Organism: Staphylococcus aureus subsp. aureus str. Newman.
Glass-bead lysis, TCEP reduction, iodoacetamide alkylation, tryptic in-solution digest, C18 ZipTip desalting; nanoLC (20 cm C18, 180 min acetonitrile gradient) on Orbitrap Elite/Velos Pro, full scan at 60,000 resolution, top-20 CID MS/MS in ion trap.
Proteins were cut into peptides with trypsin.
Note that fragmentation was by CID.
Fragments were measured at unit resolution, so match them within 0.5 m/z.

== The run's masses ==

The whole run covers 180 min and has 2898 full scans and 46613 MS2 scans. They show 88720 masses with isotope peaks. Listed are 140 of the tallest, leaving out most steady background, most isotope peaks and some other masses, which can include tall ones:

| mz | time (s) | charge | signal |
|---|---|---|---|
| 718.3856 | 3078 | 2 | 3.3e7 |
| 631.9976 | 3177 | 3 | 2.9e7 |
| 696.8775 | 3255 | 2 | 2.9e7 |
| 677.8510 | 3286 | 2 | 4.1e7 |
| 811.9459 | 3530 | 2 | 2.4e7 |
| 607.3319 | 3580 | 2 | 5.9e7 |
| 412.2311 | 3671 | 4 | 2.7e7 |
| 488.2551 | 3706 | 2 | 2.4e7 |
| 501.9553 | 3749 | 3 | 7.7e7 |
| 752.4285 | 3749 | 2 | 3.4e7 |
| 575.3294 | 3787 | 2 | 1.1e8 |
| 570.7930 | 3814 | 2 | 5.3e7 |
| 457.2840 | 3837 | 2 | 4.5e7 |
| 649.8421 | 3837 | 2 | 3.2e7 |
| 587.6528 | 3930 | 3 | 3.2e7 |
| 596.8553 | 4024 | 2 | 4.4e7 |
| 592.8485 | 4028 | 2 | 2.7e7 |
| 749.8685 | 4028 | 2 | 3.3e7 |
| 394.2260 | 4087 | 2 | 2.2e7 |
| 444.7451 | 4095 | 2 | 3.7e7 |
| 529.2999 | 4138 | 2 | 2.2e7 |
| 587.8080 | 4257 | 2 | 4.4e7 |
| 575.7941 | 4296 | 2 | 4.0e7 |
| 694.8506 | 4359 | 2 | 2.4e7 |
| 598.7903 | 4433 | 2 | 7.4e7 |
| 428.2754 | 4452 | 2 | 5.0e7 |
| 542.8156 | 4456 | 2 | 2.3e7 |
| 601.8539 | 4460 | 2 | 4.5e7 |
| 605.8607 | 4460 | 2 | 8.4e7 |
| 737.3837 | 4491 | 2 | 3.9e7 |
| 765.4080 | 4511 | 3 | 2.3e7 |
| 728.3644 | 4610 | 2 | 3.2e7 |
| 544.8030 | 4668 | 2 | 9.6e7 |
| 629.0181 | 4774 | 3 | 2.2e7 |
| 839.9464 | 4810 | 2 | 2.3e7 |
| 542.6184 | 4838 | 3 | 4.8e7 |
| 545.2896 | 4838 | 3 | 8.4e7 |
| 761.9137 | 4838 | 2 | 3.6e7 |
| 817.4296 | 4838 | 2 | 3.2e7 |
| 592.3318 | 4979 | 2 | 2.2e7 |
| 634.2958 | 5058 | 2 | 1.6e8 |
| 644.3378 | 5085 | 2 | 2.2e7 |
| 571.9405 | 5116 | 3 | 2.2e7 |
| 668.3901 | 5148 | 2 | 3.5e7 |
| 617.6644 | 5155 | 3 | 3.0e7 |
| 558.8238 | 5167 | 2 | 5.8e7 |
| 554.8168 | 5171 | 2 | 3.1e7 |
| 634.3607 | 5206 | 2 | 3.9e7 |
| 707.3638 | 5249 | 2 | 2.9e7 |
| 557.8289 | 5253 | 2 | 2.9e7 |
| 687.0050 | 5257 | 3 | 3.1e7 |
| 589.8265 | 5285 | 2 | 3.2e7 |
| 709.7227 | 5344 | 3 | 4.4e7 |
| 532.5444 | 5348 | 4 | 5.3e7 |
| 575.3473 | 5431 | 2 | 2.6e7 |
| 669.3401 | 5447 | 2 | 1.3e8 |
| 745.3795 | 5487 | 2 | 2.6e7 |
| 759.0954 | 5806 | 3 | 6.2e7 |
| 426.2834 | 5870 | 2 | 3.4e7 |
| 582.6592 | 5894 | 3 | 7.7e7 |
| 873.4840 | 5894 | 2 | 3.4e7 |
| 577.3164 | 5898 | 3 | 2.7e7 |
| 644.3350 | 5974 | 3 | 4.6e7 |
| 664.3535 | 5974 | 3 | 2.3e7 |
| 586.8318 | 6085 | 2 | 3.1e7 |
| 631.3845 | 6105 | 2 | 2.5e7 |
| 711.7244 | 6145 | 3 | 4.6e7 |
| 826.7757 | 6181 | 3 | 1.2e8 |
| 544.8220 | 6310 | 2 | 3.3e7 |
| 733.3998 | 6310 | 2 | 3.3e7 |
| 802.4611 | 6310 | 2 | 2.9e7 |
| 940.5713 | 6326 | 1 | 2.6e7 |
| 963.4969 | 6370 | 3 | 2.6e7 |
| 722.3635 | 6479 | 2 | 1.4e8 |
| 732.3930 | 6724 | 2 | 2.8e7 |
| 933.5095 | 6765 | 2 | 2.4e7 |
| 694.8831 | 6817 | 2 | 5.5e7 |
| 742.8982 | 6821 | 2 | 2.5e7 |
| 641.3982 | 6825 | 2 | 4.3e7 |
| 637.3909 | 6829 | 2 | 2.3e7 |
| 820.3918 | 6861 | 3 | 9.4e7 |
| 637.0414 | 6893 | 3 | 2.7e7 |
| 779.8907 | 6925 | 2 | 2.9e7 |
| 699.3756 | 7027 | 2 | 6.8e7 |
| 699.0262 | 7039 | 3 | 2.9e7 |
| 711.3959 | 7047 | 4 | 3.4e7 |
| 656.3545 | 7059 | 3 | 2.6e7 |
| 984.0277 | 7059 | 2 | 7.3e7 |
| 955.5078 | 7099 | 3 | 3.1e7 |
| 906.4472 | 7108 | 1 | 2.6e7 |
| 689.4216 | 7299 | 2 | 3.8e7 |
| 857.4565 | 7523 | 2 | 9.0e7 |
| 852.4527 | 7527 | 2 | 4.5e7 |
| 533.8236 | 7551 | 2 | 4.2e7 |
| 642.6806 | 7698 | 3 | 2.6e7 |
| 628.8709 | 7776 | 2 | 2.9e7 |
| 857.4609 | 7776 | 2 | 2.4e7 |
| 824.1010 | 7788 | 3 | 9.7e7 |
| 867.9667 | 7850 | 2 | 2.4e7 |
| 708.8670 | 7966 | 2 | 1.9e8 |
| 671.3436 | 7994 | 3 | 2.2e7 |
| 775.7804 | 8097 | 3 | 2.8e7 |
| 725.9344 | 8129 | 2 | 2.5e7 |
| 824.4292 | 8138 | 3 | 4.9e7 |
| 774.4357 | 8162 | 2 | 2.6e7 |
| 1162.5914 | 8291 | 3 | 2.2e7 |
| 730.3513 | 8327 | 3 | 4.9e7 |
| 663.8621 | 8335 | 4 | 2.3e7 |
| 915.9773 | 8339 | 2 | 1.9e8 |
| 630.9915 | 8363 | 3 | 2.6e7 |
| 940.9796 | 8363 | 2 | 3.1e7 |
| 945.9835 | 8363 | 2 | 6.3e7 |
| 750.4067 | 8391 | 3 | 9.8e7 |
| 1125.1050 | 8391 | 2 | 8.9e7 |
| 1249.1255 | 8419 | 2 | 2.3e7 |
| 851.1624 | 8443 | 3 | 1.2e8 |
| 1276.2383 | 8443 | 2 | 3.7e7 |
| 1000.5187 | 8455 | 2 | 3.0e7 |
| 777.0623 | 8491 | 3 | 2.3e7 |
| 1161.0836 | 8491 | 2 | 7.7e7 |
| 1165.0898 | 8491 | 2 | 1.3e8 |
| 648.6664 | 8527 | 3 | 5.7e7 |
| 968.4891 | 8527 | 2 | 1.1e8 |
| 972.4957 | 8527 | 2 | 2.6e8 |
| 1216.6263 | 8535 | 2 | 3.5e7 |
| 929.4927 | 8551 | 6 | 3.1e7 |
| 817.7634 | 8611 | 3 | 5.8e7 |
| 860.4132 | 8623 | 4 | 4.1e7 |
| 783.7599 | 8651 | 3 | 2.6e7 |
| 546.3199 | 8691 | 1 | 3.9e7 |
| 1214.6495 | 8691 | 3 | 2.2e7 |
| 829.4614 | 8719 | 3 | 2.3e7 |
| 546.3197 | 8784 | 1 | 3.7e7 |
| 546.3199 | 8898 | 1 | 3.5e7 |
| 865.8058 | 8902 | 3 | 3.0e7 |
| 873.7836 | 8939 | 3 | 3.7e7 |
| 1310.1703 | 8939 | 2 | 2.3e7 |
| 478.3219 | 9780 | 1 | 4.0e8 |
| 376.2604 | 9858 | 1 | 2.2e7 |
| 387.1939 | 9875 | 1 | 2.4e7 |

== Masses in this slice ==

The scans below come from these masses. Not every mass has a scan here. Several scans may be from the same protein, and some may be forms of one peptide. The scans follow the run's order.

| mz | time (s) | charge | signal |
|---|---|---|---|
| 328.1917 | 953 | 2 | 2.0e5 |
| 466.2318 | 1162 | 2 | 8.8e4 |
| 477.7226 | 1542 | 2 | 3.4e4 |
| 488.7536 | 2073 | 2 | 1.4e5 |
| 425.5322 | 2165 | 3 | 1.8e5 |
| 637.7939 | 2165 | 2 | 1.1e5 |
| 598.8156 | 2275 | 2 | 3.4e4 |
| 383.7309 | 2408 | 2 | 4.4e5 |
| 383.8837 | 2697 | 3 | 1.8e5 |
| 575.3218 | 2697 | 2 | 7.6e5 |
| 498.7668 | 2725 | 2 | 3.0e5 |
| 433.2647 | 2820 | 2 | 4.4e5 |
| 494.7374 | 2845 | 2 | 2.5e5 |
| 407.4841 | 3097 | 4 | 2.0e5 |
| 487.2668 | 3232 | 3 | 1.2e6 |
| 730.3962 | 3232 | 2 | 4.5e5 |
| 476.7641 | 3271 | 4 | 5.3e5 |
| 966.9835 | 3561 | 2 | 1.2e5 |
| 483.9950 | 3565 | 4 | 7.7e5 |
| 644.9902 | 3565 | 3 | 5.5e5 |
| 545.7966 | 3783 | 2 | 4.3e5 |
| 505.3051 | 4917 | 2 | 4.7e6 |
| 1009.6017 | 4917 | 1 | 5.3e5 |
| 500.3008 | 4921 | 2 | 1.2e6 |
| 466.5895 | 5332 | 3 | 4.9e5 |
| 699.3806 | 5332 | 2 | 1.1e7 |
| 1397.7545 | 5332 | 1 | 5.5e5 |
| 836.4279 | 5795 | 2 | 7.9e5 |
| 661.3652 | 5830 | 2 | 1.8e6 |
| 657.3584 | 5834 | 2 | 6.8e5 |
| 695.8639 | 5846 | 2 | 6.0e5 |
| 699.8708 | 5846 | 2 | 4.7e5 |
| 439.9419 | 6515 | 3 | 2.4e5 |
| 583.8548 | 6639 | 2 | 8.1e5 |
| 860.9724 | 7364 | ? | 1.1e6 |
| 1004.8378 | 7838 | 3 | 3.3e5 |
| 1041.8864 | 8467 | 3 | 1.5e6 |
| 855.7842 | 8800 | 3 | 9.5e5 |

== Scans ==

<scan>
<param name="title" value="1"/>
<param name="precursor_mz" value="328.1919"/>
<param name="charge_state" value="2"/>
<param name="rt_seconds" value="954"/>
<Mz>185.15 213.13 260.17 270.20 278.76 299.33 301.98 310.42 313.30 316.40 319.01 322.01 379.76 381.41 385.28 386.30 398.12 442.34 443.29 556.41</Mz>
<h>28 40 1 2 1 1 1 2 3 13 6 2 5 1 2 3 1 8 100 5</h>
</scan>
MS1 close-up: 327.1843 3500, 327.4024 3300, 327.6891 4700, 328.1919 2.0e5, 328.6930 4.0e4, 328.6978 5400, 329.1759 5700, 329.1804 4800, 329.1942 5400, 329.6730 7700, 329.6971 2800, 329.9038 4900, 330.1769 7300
Plausible peptides: {"VLGGSGR[+10.0083]": "firm"}
Fragment ions: 185.15 [y(1)] | 213.13 [b(2)] | 443.29 [y(5)] | 556.41 [y(6)]

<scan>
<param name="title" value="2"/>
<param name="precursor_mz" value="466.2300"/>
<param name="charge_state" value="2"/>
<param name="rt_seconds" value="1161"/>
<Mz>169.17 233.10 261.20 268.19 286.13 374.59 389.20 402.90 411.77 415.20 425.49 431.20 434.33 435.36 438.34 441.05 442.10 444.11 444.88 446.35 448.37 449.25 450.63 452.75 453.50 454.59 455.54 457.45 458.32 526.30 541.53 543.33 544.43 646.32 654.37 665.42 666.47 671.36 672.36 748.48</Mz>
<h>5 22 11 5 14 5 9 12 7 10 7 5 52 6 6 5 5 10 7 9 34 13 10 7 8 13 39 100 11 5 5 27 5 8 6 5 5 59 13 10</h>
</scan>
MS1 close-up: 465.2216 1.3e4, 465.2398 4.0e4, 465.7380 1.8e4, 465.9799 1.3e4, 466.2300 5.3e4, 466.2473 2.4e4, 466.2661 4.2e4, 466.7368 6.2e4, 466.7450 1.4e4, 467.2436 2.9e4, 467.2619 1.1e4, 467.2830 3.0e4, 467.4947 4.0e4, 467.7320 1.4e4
Plausible peptides: {"M[+15.9949]IQQETR[+10.0083]": "firm"}
Fragment ions: 233.10 [a(2)] | 261.20 [b(2)] | 268.19 [y(2)-H2O] | 286.13 [y(2)] | 389.20 [b(3)] | 415.20 [y(3)] | 457.45 [precursor-H2O^2+] | 526.30 [y(4)-NH3] | 543.33 [y(4)] | 544.43 [y(4) 13C] | 646.32 [b(5)] | 654.37 [y(5)-NH3] | 671.36 [y(5)] | 672.36 [y(5) 13C]

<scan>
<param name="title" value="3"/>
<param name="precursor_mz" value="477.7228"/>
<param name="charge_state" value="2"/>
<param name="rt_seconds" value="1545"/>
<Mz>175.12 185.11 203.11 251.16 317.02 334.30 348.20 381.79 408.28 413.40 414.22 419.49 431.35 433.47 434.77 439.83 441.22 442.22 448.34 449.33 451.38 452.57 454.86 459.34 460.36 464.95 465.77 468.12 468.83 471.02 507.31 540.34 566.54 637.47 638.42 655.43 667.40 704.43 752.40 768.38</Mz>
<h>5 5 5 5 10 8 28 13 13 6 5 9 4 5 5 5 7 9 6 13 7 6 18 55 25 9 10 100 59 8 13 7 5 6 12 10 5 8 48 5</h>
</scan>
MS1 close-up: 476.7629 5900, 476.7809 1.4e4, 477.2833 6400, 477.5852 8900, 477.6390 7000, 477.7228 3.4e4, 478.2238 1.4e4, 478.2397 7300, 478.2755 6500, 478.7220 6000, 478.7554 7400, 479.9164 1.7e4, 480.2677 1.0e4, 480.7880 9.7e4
Plausible peptides: {"AMNMVSSSK": "firm"}
Fragment ions: 175.12 [a(2)] | 185.11 [b(2)-H2O] | 203.11 [b(2)] | 408.28 [y(4)] | 442.22 [y(8)^2+] | 448.34 [b(4)] | 468.83 [precursor-H2O^2+] | 507.31 [y(5)] | 638.42 [y(6)] | 752.40 [y(7)]

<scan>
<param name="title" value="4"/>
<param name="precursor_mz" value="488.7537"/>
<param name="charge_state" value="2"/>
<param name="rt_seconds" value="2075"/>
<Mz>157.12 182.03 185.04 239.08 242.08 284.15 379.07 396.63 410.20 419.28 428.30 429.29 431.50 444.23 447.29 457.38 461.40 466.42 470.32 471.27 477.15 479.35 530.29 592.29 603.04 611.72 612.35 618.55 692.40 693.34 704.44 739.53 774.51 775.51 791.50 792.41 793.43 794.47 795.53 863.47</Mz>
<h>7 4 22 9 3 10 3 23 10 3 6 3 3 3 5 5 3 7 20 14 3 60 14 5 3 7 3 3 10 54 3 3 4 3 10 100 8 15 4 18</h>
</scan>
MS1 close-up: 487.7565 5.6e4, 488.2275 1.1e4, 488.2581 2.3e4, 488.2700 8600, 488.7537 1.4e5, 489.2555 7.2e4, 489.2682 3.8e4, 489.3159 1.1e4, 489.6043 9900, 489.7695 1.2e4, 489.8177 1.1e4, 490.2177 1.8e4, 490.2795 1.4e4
Plausible peptides: {"IAVYC[+57.0215]GASK[+8.0142]": "firm"}
Fragment ions: 157.12 [a(2)] | 185.04 [b(2)] | 242.08 [y(2)] | 284.15 [b(3)] | 396.63 [y(7)^2+] | 419.28 [a(4)] | 447.29 [b(4)] | 479.35 [precursor-H2O^2+] | 530.29 [y(5)] | 693.34 [y(6)] | 774.51 [y(7)-H2O] | 792.41 [y(7)] | 793.43 [y(7) 13C] | 794.47 [a(8)] | 863.47 [y(8)]

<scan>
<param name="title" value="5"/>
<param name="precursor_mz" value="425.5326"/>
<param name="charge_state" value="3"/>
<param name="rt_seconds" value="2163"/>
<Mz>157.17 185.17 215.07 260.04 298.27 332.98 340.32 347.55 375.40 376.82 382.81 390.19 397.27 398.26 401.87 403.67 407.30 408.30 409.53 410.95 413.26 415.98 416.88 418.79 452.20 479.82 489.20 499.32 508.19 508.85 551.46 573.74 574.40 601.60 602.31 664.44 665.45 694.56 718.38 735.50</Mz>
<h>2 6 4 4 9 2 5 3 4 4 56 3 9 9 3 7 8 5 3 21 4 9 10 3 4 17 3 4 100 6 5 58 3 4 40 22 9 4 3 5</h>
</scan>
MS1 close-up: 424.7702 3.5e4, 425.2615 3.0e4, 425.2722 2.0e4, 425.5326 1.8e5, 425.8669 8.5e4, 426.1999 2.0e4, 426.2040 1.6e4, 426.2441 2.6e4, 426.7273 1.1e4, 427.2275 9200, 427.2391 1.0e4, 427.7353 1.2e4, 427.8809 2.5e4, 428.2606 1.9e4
Plausible peptides: {"AGMGYTGSHDLR[+10.0083]": "firm"}
Fragment ions: 185.17 [y(1)] | 260.04 [b(3)] | 298.27 [y(2)] | 382.81 [y(10)^3+] | 398.26 [y(7)^2+] | 413.26 [y(3)] | 479.82 [y(8)^2+] | 489.20 [b(10)^2+] | 508.19 [y(9)^2+] | 573.74 [y(10)^2+] | 602.31 [y(11)^2+] | 694.56 [y(6)]

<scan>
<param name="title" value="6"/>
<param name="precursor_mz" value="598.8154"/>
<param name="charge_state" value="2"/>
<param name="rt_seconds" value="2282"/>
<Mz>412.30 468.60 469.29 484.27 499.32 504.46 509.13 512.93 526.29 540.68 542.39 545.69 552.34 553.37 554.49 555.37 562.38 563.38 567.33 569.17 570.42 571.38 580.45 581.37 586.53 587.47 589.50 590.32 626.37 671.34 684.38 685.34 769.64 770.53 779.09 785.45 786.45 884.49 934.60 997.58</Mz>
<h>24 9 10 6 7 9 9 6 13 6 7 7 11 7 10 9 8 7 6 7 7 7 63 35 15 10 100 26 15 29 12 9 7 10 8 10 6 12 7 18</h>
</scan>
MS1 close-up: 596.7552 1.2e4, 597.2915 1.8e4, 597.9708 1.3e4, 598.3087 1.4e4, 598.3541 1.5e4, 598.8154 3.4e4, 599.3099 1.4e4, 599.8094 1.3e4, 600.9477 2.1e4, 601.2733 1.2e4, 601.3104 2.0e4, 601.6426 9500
Plausible peptides: {"AQLNVASEAQR[+10.0083]": "firm"}
Fragment ions: 499.32 [y(9)^2+] | 526.29 [b(5)] | 554.49 [y(10)-H2O^2+] | 589.50 [precursor-H2O^2+] | 671.34 [y(6)] | 684.38 [b(7)] | 770.53 [y(7)] | 785.45 [a(8)] | 884.49 [y(8) or b(9)] | 997.58 [y(9)]

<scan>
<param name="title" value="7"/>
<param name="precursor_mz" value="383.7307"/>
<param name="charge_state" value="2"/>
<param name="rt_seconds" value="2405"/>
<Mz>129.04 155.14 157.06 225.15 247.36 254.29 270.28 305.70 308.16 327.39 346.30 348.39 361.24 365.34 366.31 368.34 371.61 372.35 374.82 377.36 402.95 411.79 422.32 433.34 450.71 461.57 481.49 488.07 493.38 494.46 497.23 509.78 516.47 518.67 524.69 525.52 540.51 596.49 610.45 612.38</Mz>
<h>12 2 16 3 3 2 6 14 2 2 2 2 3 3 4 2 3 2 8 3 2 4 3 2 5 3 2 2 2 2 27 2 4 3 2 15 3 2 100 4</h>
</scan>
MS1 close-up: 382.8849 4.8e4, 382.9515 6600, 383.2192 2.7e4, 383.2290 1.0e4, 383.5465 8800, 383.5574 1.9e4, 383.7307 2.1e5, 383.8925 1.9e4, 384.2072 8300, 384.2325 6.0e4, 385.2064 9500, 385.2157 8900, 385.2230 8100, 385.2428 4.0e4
Plausible peptides: {"GVIDQVK[+8.0142]": "good"}
Fragment ions: 129.04 [a(2)] | 155.14 [y(1)] | 157.06 [b(2)] | 254.29 [y(2)] | 270.28 [b(3)] | 305.70 [y(5)^2+] | 365.34 [y(3)-NH3] | 374.82 [precursor-H2O^2+] | 497.23 [y(4)] | 610.45 [y(5)] | 612.38 [b(6)]

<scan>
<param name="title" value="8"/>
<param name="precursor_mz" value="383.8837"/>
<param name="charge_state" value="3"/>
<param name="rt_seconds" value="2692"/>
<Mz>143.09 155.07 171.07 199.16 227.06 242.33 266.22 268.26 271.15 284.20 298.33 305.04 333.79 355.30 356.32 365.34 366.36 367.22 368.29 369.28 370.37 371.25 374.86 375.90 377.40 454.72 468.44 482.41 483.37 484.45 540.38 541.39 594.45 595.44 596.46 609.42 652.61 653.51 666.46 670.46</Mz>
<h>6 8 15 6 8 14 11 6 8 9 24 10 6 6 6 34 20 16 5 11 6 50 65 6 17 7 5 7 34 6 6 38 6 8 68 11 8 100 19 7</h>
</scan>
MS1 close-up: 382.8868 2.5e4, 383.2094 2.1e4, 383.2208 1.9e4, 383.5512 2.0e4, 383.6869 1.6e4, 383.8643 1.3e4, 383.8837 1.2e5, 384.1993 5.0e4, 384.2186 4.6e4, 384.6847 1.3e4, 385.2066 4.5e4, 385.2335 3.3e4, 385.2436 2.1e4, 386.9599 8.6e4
Plausible peptides: {"K[+8.0142]FVPEGIEGR[+10.0083]": "firm"}
Fragment ions: 242.33 [y(2)] | 266.22 [b(2)-H2O] | 271.15 [y(5)^2+] | 284.20 [b(2)] | 333.79 [b(6)^2+] | 355.30 [a(3)] | 365.34 [b(3)-H2O] | 371.25 [y(3)] | 483.37 [b(9)^2+] | 541.39 [y(5)] | 609.42 [b(5)] | 666.46 [b(6)] | 670.46 [y(6)]

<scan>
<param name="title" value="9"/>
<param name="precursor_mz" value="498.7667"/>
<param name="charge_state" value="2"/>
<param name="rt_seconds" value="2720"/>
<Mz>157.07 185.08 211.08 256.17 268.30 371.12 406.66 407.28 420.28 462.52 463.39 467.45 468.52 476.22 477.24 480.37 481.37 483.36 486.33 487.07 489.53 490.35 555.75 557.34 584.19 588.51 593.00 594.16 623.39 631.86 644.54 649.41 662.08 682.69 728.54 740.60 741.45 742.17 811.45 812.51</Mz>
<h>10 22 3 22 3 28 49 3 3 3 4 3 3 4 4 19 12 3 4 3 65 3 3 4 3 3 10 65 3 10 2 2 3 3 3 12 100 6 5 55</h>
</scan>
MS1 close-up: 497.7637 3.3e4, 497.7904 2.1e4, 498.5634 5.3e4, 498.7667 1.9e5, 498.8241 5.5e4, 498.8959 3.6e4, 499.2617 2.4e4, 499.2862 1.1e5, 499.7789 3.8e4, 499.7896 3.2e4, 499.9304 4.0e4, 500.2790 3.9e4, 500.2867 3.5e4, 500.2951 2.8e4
Plausible peptides: {"ALAPLC[+57.0215]DTK[+8.0142]": "firm"}
Fragment ions: 157.07 [a(2)] | 185.08 [b(2)] | 256.17 [b(3) or y(2)] | 371.12 [y(3)] | 406.66 [y(7)^2+] | 463.39 [y(8)^2+] | 489.53 [precursor-H2O^2+] | 741.45 [y(6)] | 812.51 [y(7)]

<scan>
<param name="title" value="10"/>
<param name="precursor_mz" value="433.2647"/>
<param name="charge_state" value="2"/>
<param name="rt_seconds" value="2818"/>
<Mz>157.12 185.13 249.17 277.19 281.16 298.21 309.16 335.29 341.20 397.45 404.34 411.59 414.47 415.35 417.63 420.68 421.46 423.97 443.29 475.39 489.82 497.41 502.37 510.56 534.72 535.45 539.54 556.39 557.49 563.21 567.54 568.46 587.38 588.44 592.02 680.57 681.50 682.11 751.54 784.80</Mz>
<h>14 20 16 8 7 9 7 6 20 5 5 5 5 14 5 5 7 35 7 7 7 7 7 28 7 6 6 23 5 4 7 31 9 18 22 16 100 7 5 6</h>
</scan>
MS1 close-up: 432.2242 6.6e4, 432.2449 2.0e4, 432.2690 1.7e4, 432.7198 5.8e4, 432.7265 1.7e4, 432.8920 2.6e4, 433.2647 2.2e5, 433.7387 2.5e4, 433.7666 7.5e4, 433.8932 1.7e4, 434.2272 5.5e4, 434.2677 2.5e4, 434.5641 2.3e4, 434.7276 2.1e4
Plausible peptides: {"AIIADGGIK[+8.0142]": "good"}
Fragment ions: 157.12 [a(2)] | 185.13 [b(2)] | 249.17 [y(5)^2+] | 298.21 [b(3)] | 341.20 [y(7)^2+ or a(4)] | 423.97 [precursor-H2O^2+] | 497.41 [y(5)] | 568.46 [y(6)] | 681.50 [y(7)]

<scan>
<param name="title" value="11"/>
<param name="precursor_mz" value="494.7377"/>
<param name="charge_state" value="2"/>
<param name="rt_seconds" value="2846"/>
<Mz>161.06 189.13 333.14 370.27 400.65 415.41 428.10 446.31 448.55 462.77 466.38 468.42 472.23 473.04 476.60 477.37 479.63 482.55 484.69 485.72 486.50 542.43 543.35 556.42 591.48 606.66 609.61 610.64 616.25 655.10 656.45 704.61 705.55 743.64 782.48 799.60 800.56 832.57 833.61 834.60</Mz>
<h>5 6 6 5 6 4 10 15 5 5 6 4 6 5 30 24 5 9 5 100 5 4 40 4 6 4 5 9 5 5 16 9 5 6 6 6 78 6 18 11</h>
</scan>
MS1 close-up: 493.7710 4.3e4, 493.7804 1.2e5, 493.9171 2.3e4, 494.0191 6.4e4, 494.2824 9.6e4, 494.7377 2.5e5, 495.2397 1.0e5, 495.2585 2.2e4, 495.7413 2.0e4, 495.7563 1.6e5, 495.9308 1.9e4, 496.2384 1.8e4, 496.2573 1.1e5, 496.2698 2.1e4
Plausible peptides: {"GMGSLGAMEK[+8.0142]": "firm"}
Fragment ions: 161.06 [a(2)] | 189.13 [b(2)] | 333.14 [b(4)] | 415.41 [y(3)] | 428.10 [b(5)-H2O] | 446.31 [b(5)] | 466.38 [y(9)^2+] | 468.42 [y(4)-H2O] | 485.72 [precursor-H2O^2+] | 543.35 [y(5)] | 556.42 [b(7)-H2O] | 656.45 [y(6)] | 743.64 [y(7)] | 782.48 [y(8)-H2O] | 800.56 [y(8)]

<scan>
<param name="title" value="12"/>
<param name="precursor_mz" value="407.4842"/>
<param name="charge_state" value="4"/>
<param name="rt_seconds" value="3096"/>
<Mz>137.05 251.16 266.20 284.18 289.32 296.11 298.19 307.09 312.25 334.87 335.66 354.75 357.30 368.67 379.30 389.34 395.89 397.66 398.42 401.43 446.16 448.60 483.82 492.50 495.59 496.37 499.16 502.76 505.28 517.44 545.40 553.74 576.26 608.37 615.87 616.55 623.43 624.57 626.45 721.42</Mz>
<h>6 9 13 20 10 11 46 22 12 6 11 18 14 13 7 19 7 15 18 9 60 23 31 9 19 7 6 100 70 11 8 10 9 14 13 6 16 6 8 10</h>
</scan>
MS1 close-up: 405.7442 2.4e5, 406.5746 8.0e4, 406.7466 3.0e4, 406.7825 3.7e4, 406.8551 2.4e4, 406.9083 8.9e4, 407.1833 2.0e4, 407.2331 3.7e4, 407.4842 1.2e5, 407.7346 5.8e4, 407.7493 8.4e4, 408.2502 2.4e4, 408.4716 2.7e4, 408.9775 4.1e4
Plausible peptides: {"IK[+8.0142]EPFIINEK[+8.0142]DEK[+8.0142]": "firm"}
Fragment ions: 137.05 [y(1)-H2O] | 266.20 [y(2)-H2O] | 284.18 [y(2)] | 298.19 [y(7)^3+] | 312.25 [b(5)^2+] | 335.66 [y(8)^3+] | 368.67 [b(6)^2+] | 379.30 [b(3)] | 446.16 [y(7)^2+] | 502.76 [y(8)^2+] | 505.28 [y(12)^3+] | 576.26 [y(9)^2+] | 623.43 [b(5)] | 624.57 [b(5) 13C]

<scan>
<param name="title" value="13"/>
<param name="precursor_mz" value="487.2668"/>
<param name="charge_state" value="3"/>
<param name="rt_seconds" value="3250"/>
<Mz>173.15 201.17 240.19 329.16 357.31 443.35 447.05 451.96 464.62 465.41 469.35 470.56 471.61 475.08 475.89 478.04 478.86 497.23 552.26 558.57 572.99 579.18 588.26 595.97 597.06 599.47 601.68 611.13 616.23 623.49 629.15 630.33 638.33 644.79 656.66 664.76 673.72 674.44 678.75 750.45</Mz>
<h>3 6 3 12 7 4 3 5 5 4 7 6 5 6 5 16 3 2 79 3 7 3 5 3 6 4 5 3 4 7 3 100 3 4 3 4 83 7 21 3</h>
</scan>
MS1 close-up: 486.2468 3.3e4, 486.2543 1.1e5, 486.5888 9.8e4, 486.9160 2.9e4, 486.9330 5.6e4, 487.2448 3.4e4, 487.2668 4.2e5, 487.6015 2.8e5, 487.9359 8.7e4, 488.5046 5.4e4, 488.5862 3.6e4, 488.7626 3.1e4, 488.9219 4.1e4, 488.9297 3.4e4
Plausible peptides: {"ISGVPIVDNK[+8.0142]EDR[+10.0083]": "firm"}
Fragment ions: 173.15 [a(2)] | 201.17 [b(2)] | 329.16 [a(4)] | 357.31 [b(4)] | 552.26 [y(9)^2+] | 630.33 [y(11)^2+] | 673.72 [y(12)^2+]

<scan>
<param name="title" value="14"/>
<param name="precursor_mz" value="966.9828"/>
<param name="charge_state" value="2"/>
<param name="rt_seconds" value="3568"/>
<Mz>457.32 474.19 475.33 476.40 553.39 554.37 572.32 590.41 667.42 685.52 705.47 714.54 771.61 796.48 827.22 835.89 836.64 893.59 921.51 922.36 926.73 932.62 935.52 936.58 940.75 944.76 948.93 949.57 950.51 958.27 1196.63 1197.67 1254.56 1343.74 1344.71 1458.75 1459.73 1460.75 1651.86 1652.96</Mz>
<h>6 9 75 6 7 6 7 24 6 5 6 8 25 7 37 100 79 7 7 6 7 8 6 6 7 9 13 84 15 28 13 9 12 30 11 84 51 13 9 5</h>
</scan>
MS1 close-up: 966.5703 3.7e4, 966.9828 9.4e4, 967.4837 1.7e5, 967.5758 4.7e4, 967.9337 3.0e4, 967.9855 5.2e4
Plausible peptides: {"FDENAC[+57.0215]VIIR[+10.0083]DDK[+8.0142]GPR[+10.0083]": "firm"}
Fragment ions: 457.32 [y(4)-H2O] | 475.33 [y(4)] | 476.40 [y(4) 13C] | 572.32 [y(5)-H2O] | 590.41 [y(5)] | 705.47 [y(6)] | 714.54 [y(12)^2+] | 771.61 [y(13)^2+] | 835.89 [y(14)^2+] | 893.59 [y(15)^2+] | 921.51 [a(8)] | 932.62 [b(8)-NH3] | 949.57 [b(8)] | 950.51 [b(8) 13C] | 958.27 [precursor-H2O^2+] | 1196.63 [y(10)] | 1197.67 [y(10) 13C] | 1343.74 [b(11)] | 1344.71 [b(11) 13C] | 1458.75 [b(12)] | 1459.73 [b(12) 13C] | 1651.86 [b(14)]

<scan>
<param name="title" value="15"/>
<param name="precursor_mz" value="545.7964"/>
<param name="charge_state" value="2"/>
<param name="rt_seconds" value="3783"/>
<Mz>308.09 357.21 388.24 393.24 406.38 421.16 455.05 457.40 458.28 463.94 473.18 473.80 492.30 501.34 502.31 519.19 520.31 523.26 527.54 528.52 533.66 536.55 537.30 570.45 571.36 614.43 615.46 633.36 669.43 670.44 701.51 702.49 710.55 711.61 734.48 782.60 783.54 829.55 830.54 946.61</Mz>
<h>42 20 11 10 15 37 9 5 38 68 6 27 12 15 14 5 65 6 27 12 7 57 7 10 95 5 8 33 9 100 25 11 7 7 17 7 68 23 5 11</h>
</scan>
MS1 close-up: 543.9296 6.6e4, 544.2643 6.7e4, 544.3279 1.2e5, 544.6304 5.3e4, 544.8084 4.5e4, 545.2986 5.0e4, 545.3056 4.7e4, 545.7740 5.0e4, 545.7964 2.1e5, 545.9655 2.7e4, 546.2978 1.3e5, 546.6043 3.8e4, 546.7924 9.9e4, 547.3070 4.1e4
Plausible peptides: {"SGYLVITSDK[+8.0142]": "firm"}
Fragment ions: 308.09 [b(3)] | 357.21 [y(3)] | 393.24 [a(4)] | 421.16 [b(4)] | 458.28 [y(4)] | 473.80 [y(8)^2+] | 492.30 [a(5)] | 520.31 [b(5)] | 536.55 [precursor-H2O^2+] | 571.36 [y(5)] | 615.46 [b(6)-H2O] | 633.36 [b(6)] | 670.44 [y(6)] | 734.48 [b(7)] | 783.54 [y(7)] | 946.61 [y(8)]

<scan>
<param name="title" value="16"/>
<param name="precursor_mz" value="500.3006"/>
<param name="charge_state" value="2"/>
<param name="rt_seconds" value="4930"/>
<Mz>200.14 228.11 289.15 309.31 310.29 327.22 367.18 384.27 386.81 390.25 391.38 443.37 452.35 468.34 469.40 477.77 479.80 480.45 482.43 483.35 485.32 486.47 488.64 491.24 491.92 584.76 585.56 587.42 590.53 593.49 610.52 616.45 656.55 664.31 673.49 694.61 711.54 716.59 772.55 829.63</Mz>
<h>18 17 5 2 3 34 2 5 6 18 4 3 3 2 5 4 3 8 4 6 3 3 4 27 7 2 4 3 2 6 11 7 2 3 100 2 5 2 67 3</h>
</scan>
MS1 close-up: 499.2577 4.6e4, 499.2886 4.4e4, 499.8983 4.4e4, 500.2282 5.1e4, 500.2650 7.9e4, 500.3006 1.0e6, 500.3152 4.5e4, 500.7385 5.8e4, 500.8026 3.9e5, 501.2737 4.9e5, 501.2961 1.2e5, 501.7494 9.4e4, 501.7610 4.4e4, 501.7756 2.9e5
Plausible peptides: {"NLVGILTNR": "firm"}
Fragment ions: 200.14 [a(2)] | 228.11 [b(2)] | 289.15 [y(2)] | 309.31 [b(3)-H2O] | 310.29 [b(3)-NH3] | 327.22 [b(3)] | 367.18 [b(4)-NH3] | 384.27 [b(4)] | 386.81 [y(7)^2+] | 390.25 [y(3)] | 391.38 [y(3) 13C] | 443.37 [y(8)^2+] | 469.40 [a(5)] | 485.32 [y(4)-H2O] | 491.24 [precursor-H2O^2+] | 593.49 [b(6)-NH3] | 610.52 [b(6)] | 616.45 [y(5)] | 673.49 [y(6)] | 711.54 [b(7)] | 772.55 [y(7)]

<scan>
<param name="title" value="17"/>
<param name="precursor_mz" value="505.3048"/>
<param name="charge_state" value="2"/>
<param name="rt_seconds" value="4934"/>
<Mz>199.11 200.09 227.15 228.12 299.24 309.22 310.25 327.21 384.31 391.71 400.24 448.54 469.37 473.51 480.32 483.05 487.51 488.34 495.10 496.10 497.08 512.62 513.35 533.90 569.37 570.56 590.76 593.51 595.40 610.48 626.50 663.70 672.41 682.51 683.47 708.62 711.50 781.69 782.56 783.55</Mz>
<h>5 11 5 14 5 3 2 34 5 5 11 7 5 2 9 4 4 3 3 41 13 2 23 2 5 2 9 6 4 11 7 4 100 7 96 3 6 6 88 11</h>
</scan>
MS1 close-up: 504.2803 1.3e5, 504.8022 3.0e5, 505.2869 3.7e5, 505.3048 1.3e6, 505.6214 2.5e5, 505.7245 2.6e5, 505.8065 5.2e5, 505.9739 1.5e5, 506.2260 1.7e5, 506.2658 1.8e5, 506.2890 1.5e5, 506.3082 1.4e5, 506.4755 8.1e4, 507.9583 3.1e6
Relative to scan 16, this peptide measures about 10.01 Da heavier. Shared peaks include scan 16's b(2), b(3), b(4), b(6) and b(7). Moved by the same mass: that scan's y(3) to 400.24, y(5) to 626.50, y(6) to 683.47, y(7) to 782.56.
Plausible peptides: {"NLVGILTNR[+10.0083]": "firm"}
Fragment ions: 200.09 [a(2)] | 228.12 [b(2)] | 309.22 [b(3)-H2O] | 327.21 [b(3)] | 384.31 [b(4)] | 400.24 [y(3)] | 469.37 [a(5)] | 480.32 [b(5)-NH3] | 496.10 [precursor-H2O^2+] | 513.35 [y(4)] | 593.51 [b(6)-NH3] | 610.48 [b(6)] | 626.50 [y(5)] | 683.47 [y(6)] | 711.50 [b(7)] | 782.56 [y(7)] | 783.55 [y(7) 13C]

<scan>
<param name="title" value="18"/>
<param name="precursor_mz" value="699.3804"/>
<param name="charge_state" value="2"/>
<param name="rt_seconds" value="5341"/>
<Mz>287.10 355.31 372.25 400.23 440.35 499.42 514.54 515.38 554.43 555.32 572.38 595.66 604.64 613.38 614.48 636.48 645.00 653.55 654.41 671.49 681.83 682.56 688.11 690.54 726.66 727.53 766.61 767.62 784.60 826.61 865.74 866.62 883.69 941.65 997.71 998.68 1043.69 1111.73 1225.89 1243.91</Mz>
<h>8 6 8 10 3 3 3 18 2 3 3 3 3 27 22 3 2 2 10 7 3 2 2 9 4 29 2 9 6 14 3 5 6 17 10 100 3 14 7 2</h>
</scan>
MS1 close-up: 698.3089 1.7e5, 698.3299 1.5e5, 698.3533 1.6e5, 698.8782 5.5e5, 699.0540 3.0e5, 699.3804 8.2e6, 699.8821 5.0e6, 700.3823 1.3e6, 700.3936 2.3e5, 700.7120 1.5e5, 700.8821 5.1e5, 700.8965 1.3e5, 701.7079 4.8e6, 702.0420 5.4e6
Plausible peptides: {"TANIGDVIVC[+57.0215]TVK[+8.0142]": "firm"}
Fragment ions: 287.10 [b(3)] | 355.31 [y(3)] | 372.25 [a(4)] | 400.23 [b(4)] | 440.35 [b(5)-NH3] | 515.38 [y(4)] | 554.43 [b(6)-H2O] | 555.32 [b(6)-NH3] | 572.38 [b(6)] | 613.38 [y(11)^2+] | 614.48 [y(5)] | 653.55 [b(7)-H2O] | 654.41 [b(7)-NH3] | 671.49 [b(7)] | 690.54 [precursor-H2O^2+] | 727.53 [y(6)] | 766.61 [b(8)-H2O] | 767.62 [b(8)-NH3] | 784.60 [b(8)] | 826.61 [y(7)] | 865.74 [b(9)-H2O] | 866.62 [b(9)-NH3] | 883.69 [b(9)] | 941.65 [y(8)] | 998.68 [y(9)] | 1043.69 [b(10)] | 1111.73 [y(10)]

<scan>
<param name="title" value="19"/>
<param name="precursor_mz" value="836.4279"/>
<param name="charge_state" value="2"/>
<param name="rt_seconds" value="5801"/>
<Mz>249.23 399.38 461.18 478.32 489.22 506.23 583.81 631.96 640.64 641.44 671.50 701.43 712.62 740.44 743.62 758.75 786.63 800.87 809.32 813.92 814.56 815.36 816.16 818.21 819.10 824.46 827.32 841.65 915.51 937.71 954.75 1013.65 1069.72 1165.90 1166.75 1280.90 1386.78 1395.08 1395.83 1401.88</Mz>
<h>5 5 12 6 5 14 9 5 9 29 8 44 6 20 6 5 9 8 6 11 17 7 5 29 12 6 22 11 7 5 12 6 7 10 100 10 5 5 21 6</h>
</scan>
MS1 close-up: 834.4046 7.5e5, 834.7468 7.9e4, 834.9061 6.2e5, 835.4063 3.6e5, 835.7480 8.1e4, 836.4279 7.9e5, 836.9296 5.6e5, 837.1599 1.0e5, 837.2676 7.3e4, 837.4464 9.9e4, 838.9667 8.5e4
Plausible peptides: {"YIDNPDITVNQLMK[+8.0142]": "firm"}
Fragment ions: 249.23 [a(2)] | 399.38 [y(3)] | 478.32 [a(4)] | 489.22 [b(4)-NH3] | 506.23 [b(4)] | 583.81 [y(10)^2+] | 631.96 [y(11)-H2O^2+] | 641.44 [y(5)] | 701.43 [b(6)-NH3] | 740.44 [y(6)] | 814.56 [b(7)-NH3] | 824.46 [y(7)-NH3] | 827.32 [precursor-H2O^2+] | 841.65 [y(7)] | 915.51 [b(8)-NH3] | 937.71 [y(8)-NH3] | 954.75 [y(8)] | 1013.65 [b(9)-H2O] | 1069.72 [y(9)] | 1166.75 [y(10)] | 1280.90 [y(11)] | 1386.78 [b(12)] | 1395.83 [y(12)]

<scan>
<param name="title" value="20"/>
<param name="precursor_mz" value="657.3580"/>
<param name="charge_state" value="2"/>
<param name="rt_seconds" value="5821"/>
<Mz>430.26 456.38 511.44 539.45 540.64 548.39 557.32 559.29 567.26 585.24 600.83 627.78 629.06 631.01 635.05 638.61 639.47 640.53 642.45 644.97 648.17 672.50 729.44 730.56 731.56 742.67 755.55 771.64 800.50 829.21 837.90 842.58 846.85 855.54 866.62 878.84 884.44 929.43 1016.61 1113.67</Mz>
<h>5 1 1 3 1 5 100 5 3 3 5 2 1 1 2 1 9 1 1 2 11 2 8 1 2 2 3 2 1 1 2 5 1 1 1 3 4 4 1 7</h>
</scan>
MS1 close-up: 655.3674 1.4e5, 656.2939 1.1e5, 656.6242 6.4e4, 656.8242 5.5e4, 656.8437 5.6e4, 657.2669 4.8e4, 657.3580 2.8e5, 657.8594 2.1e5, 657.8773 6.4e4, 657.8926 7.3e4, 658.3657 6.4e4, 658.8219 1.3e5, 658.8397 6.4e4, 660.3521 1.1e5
Plausible peptides: {"LSPSSLGLEPWK": "firm"}
Fragment ions: 430.26 [y(3)] | 548.39 [y(10)-H2O^2+] | 557.32 [y(10)^2+] | 559.29 [y(4)] | 567.26 [b(6)-H2O] | 585.24 [b(6)] | 600.83 [y(11)^2+] | 648.17 [precursor-H2O^2+] | 672.50 [y(5)] | 729.44 [y(6)] | 730.56 [y(6) 13C] | 755.55 [b(8)] | 842.58 [y(7)] | 884.44 [b(9)] | 929.43 [y(8)] | 1113.67 [y(10)]

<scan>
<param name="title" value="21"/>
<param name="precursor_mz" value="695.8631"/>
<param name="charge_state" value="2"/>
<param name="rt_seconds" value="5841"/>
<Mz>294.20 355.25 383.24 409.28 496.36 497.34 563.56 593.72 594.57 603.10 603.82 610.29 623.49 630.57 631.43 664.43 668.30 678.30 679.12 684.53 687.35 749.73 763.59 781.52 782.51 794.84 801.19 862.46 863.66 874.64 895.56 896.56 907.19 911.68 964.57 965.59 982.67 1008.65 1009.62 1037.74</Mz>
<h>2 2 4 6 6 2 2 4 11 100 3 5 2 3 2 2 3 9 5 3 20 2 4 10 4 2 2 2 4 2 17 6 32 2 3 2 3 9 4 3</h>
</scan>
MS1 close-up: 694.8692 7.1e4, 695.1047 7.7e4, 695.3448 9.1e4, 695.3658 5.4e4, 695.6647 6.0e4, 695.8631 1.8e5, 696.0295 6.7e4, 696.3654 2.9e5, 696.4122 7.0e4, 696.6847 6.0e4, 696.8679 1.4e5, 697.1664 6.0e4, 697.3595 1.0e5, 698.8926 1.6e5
Plausible peptides: {"DAPVLNGTTIDFK": "firm"}
Fragment ions: 294.20 [y(2)] | 355.25 [a(4)] | 383.24 [b(4)] | 409.28 [y(3)] | 496.36 [b(5)] | 497.34 [b(5) 13C] | 603.10 [y(11)^2+] | 610.29 [b(6)] | 623.49 [y(5)] | 781.52 [y(7)] | 782.51 [y(7) 13C] | 895.56 [y(8)] | 896.56 [y(8) 13C] | 964.57 [b(10)-H2O] | 982.67 [b(10)] | 1008.65 [y(9)] | 1009.62 [y(9) 13C]

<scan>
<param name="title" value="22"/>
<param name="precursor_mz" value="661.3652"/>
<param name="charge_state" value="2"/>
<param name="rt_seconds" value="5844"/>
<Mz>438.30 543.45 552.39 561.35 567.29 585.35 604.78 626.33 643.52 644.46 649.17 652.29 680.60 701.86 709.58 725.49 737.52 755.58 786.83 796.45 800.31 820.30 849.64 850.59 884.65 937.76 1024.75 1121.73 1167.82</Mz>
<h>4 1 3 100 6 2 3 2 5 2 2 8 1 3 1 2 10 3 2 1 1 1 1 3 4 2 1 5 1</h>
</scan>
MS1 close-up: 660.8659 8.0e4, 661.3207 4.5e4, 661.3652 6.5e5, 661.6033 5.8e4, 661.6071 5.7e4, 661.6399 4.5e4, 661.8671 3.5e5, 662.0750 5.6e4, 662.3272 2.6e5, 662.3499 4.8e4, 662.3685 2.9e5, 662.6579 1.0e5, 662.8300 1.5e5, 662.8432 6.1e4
Against scan 20, this peptide measures about 8.01 Da heavier. Shared peaks include scan 20's b(6), b(8) and b(9). Shifted by that mass: scan 20's y(3) to 438.30, y(6) to 737.52, y(7) to 850.59, y(8) to 937.76, y(10) to 1121.73.
Plausible peptides: {"LSPSSLGLEPWK[+8.0142]": "firm"}
Fragment ions: 438.30 [y(3)] | 552.39 [y(10)-H2O^2+] | 561.35 [y(10)^2+] | 585.35 [b(6)] | 737.52 [y(6)] | 755.58 [b(8)] | 850.59 [y(7)] | 884.65 [b(9)] | 937.76 [y(8)] | 1121.73 [y(10)]

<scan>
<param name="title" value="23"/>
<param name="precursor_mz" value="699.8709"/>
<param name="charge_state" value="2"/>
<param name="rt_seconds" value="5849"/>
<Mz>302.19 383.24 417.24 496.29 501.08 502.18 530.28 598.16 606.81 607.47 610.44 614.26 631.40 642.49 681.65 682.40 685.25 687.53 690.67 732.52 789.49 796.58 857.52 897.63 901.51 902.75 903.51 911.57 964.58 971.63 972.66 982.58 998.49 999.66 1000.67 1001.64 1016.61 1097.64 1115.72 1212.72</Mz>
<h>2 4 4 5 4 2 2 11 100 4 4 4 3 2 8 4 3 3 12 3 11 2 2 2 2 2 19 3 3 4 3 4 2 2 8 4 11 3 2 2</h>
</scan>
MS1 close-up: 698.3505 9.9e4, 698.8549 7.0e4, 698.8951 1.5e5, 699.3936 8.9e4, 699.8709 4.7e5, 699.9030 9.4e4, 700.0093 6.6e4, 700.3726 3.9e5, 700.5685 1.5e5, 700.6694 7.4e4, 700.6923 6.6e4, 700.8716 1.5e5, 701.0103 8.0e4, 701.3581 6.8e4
Against scan 21, this peptide measures about 8.02 Da heavier. Recurring here: that scan's b(4), b(5), b(6) and b(10). Moved by the same mass: that scan's y(2) to 302.19, y(3) to 417.24, y(5) to 631.40, y(7) to 789.49, y(8) to 903.51.
Plausible peptides: {"DAPVLNGTTIDFK[+8.0142]": "firm"}
Fragment ions: 302.19 [y(2)] | 383.24 [b(4)] | 417.24 [y(3)] | 496.29 [b(5)] | 530.28 [y(4)] | 598.16 [y(11)-H2O^2+] | 606.81 [y(11)^2+] | 610.44 [b(6)] | 631.40 [y(5)] | 642.49 [y(12)^2+] | 690.67 [precursor-H2O^2+] | 732.52 [y(6)] | 789.49 [y(7)] | 903.51 [y(8)] | 964.58 [b(10)-H2O] | 982.58 [b(10)] | 1016.61 [y(9)] | 1115.72 [y(10)] | 1212.72 [y(11)]

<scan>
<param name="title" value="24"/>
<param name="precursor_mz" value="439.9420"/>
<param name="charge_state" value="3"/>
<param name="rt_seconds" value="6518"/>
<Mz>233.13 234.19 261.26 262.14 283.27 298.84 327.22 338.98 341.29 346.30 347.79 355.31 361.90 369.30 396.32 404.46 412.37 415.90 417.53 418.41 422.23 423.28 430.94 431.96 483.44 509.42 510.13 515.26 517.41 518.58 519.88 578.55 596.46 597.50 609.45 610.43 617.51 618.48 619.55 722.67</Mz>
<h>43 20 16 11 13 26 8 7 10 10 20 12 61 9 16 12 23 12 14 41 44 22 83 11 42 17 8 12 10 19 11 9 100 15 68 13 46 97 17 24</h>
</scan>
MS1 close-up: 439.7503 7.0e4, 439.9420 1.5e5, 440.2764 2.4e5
Plausible peptides: {"K[+8.0142]LPDFILSLGAK[+8.0142]": "fair"}
Fragment ions: 283.27 [y(3)] | 298.84 [y(6)^2+] | 355.31 [y(7)^2+] | 361.90 [b(6)^2+] | 396.32 [y(4)] | 418.41 [b(7)^2+] | 483.44 [y(5)] | 509.42 [b(9)-H2O^2+] | 510.13 [b(9)-NH3^2+] | 518.58 [b(9)^2+] | 596.46 [y(6)] | 597.50 [y(6) 13C] | 609.45 [b(5)] | 610.43 [b(5) 13C]

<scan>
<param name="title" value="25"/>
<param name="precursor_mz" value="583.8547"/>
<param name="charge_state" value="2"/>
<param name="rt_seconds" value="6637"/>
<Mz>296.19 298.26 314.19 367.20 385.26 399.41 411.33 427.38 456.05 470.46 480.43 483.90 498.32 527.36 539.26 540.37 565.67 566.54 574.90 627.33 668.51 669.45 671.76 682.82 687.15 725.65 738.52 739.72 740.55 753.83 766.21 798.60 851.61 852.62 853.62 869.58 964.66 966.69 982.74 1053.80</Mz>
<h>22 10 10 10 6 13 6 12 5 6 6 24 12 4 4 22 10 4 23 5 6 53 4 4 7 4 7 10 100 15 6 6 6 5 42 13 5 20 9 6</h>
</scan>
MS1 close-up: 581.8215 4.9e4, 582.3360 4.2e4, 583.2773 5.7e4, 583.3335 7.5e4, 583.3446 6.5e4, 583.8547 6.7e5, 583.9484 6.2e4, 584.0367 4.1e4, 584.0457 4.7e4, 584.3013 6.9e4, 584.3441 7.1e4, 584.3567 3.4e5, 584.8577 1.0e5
Plausible peptides: {"LSLLAEELLR[+10.0083]": "firm"}
Fragment ions: 296.19 [b(3)-H2O] | 298.26 [y(2)] | 314.19 [b(3)] | 399.41 [a(4)] | 411.33 [y(3)] | 427.38 [b(4)] | 470.46 [a(5)] | 480.43 [b(5)-H2O] | 483.90 [y(8)^2+] | 498.32 [b(5)] | 527.36 [y(9)^2+] | 540.37 [y(4)] | 574.90 [precursor-H2O^2+] | 627.33 [b(6)] | 669.45 [y(5)] | 738.52 [b(7)-H2O] | 740.55 [y(6)] | 851.61 [b(8)-H2O] | 853.62 [y(7)] | 869.58 [b(8)] | 964.66 [b(9)-H2O] | 966.69 [y(8)] | 982.74 [b(9)] | 1053.80 [y(9)]

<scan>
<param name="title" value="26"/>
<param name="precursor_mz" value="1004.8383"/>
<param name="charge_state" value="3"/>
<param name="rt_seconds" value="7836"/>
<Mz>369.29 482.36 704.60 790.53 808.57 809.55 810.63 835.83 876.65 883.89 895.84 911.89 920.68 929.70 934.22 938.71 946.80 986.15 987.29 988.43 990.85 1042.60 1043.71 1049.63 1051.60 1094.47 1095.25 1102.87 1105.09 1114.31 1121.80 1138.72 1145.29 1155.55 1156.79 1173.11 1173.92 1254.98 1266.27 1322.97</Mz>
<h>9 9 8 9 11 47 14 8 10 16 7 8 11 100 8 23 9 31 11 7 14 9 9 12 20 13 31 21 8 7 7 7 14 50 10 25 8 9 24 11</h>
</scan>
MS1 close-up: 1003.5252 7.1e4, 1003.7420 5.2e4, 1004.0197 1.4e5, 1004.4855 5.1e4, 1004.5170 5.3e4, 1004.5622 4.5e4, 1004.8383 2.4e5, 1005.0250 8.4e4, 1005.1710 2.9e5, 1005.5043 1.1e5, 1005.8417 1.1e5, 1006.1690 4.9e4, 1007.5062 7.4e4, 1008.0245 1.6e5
Plausible peptides: {"DINK[+8.0142]ETVSFIPNYDDTTLEPMVLPSR[+10.0083]": "good"}
Fragment ions: 369.29 [y(3)] | 482.36 [y(4)] | 790.53 [b(7)-H2O] | 808.57 [b(7)] | 809.55 [y(7)] | 810.63 [y(7) 13C] | 920.68 [y(16)-H2O^2+ or y(8)-H2O] | 929.70 [y(16)^2+] | 938.71 [y(8)] | 986.15 [y(17)^2+] | 1042.60 [b(9)] | 1051.60 [y(9)] | 1102.87 [b(19)^2+] | 1138.72 [b(10)-NH3] | 1155.55 [b(10)] | 1266.27 [b(22)^2+] | 1322.97 [b(23)^2+]

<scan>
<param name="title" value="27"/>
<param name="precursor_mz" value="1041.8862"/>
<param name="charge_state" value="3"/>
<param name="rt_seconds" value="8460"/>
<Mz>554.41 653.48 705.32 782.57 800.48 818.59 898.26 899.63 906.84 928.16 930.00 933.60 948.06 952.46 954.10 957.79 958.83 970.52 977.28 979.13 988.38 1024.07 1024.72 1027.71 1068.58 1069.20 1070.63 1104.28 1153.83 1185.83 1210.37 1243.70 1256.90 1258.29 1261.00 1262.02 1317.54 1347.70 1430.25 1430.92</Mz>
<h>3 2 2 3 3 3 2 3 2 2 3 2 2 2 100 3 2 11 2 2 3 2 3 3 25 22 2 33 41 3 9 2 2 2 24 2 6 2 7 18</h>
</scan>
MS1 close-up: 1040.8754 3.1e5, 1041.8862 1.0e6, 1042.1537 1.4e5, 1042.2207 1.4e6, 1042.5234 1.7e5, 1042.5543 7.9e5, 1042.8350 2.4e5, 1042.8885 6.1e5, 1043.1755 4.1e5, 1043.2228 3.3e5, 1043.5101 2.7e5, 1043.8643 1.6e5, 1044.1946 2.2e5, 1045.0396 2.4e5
Plausible peptides: {"TYPEITLVAGNVATAEATK[+8.0142]DLFEAGADIVK[+8.0142]": "good"}
Fragment ions: 800.48 [b(7)-H2O] | 818.59 [b(7)] | 898.26 [y(17)^2+] | 899.63 [b(8)-H2O] | 933.60 [y(18)^2+] | 954.10 [y(28)^3+] | 957.79 [y(9)] | 958.83 [y(9) 13C] | 1068.58 [y(21)^2+] | 1104.28 [y(22)^2+] | 1153.83 [y(23)^2+] | 1185.83 [y(11)] | 1210.37 [y(24)^2+] | 1261.00 [y(25)^2+] | 1317.54 [y(26)^2+] | 1430.92 [b(14)]

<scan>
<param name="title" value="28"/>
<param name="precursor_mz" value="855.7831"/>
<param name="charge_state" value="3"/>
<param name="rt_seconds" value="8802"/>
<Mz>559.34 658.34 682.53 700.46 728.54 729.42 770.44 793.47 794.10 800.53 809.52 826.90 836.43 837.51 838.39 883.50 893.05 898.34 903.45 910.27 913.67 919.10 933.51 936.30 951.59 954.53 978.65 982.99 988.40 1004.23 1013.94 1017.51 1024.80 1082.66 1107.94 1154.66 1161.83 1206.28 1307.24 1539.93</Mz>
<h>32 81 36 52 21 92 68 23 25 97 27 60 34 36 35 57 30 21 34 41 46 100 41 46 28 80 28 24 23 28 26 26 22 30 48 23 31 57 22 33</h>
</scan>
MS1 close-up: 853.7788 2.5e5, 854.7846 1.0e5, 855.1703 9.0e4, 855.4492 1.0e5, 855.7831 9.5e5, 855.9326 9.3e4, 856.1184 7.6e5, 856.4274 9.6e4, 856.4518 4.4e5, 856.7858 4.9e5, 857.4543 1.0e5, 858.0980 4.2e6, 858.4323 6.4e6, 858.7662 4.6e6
Plausible peptides: {"TLLGWEPIATQEEAILAAVDSMAK[+8.0142]": "good"}
Fragment ions: 559.34 [y(5)] | 658.34 [y(6)] | 700.46 [b(6)] | 729.42 [y(7)] | 770.44 [b(14)^2+] | 800.53 [y(8)] | 826.90 [b(15)^2+] | 883.50 [b(16)^2+] | 913.67 [y(9)] | 919.10 [b(17)^2+] | 933.51 [y(18)^2+] | 954.53 [b(18)^2+] | 1004.23 [b(19)^2+] | 1082.66 [b(10)] | 1161.83 [b(22)-H2O^2+] | 1206.28 [b(23)^2+] | 1539.93 [b(14)]

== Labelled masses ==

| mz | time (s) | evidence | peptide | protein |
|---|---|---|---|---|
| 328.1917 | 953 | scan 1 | VLGGSGR[+10.0083] | rplN |
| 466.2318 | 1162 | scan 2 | M[+15.9949]IQQETR[+10.0083] | rplN |
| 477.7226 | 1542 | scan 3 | AMNMVSSSK | atpG |
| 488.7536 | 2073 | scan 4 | IAVYC[+57.0215]GASK[+8.0142] | Cytokinin riboside 5'-monophosphate phosphoribohydrolase (A0A0H3KBF3) |
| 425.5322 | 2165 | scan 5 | AGMGYTGSHDLR[+10.0083] | guaB |
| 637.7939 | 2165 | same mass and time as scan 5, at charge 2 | AGMGYTGSHDLR[+10.0083] | guaB |
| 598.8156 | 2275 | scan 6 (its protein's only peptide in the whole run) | AQLNVASEAQR[+10.0083] | Phosphosugar-binding transcriptional regulator (A0A0H3KA39) (rests on one peptide) |
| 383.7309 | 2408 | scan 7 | GVIDQVK[+8.0142] | guaB |
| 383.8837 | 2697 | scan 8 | K[+8.0142]FVPEGIEGR[+10.0083] | guaB |
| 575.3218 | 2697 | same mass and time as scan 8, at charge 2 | K[+8.0142]FVPEGIEGR[+10.0083] | guaB |
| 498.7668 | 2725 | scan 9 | ALAPLC[+57.0215]DTK[+8.0142] | Cytokinin riboside 5'-monophosphate phosphoribohydrolase (A0A0H3KBF3) |
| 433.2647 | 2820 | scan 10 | AIIADGGIK[+8.0142] | guaB |
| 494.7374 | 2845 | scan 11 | GMGSLGAMEK[+8.0142] | guaB |
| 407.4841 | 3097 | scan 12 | IK[+8.0142]EPFIINEK[+8.0142]DEK[+8.0142] | DUF5067 domain-containing protein (A0A0H3K6U8) |
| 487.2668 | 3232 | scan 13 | ISGVPIVDNK[+8.0142]EDR[+10.0083] | guaB |
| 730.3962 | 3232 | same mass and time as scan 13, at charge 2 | ISGVPIVDNK[+8.0142]EDR[+10.0083] | guaB |
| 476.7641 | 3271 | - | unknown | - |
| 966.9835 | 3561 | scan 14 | FDENAC[+57.0215]VIIR[+10.0083]DDK[+8.0142]GPR[+10.0083] | rplN |
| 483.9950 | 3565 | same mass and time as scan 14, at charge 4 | FDENAC[+57.0215]VIIR[+10.0083]DDK[+8.0142]GPR[+10.0083] | rplN |
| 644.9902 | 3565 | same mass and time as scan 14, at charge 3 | FDENAC[+57.0215]VIIR[+10.0083]DDK[+8.0142]GPR[+10.0083] | rplN |
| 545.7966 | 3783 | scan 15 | SGYLVITSDK[+8.0142] | atpG |
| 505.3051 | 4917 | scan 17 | NLVGILTNR[+10.0083] | guaB |
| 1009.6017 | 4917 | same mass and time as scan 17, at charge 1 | NLVGILTNR[+10.0083] | guaB |
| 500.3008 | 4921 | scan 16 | NLVGILTNR | guaB |
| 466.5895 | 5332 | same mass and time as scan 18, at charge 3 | TANIGDVIVC[+57.0215]TVK[+8.0142] | rplN |
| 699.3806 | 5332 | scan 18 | TANIGDVIVC[+57.0215]TVK[+8.0142] | rplN |
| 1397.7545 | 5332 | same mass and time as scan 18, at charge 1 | TANIGDVIVC[+57.0215]TVK[+8.0142] | rplN |
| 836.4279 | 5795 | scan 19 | YIDNPDITVNQLMK[+8.0142] | parC |
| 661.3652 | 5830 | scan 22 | LSPSSLGLEPWK[+8.0142] | SAV2523 |
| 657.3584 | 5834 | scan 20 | LSPSSLGLEPWK | SAV2523 |
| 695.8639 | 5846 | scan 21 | DAPVLNGTTIDFK | sufA |
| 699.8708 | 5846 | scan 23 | DAPVLNGTTIDFK[+8.0142] | sufA |
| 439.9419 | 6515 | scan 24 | K[+8.0142]LPDFILSLGAK[+8.0142] (uncertain) | Oxidoreductase family protein (A0A0H3K658), if the peptide is right |
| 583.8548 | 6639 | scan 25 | LSLLAEELLR[+10.0083] | parC |
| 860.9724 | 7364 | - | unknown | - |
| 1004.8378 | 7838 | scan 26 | DINK[+8.0142]ETVSFIPNYDDTTLEPMVLPSR[+10.0083] | parC |
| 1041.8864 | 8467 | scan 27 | TYPEITLVAGNVATAEATK[+8.0142]DLFEAGADIVK[+8.0142] | guaB |
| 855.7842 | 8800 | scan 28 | TLLGWEPIATQEEAILAAVDSMAK[+8.0142] | Oxidoreductase family protein (A0A0H3K658) |

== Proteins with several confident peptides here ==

- Scans 1, 2, 14 and 18: 4 peptides of Large ribosomal subunit protein uL14 (rplN, A6QJ82). These scans cover residues 1-7, 24-30, 32-44 and 79-94 of its 122 residues.
- Scans 3 and 15: 2 peptides of ATP synthase gamma chain (atpG, A6QIU8). These scans cover residues 23-31 and 76-85 of its 288 residues.
- Scans 4 and 9: 2 peptides of Cytokinin riboside 5'-monophosphate phosphoribohydrolase (NWMN_0649, A0A0H3KBF3). These scans cover residues 4-12 and 161-169 of its 188 residues.
- Scans 5, 7, 8, 10, 11, 13, 16, 17 and 27: 8 peptides of Inosine-5'-monophosphate dehydrogenase (guaB, P65169). These scans cover residues 120-141, 258-264, 269-298, 336-344, 389-398, 413-422 and 442-453 of its 488 residues.
- Scans 19, 25 and 26: 3 peptides of DNA topoisomerase 4 subunit A (parC, Q93KF4). These scans cover residues 124-159 and 194-207 of its 800 residues.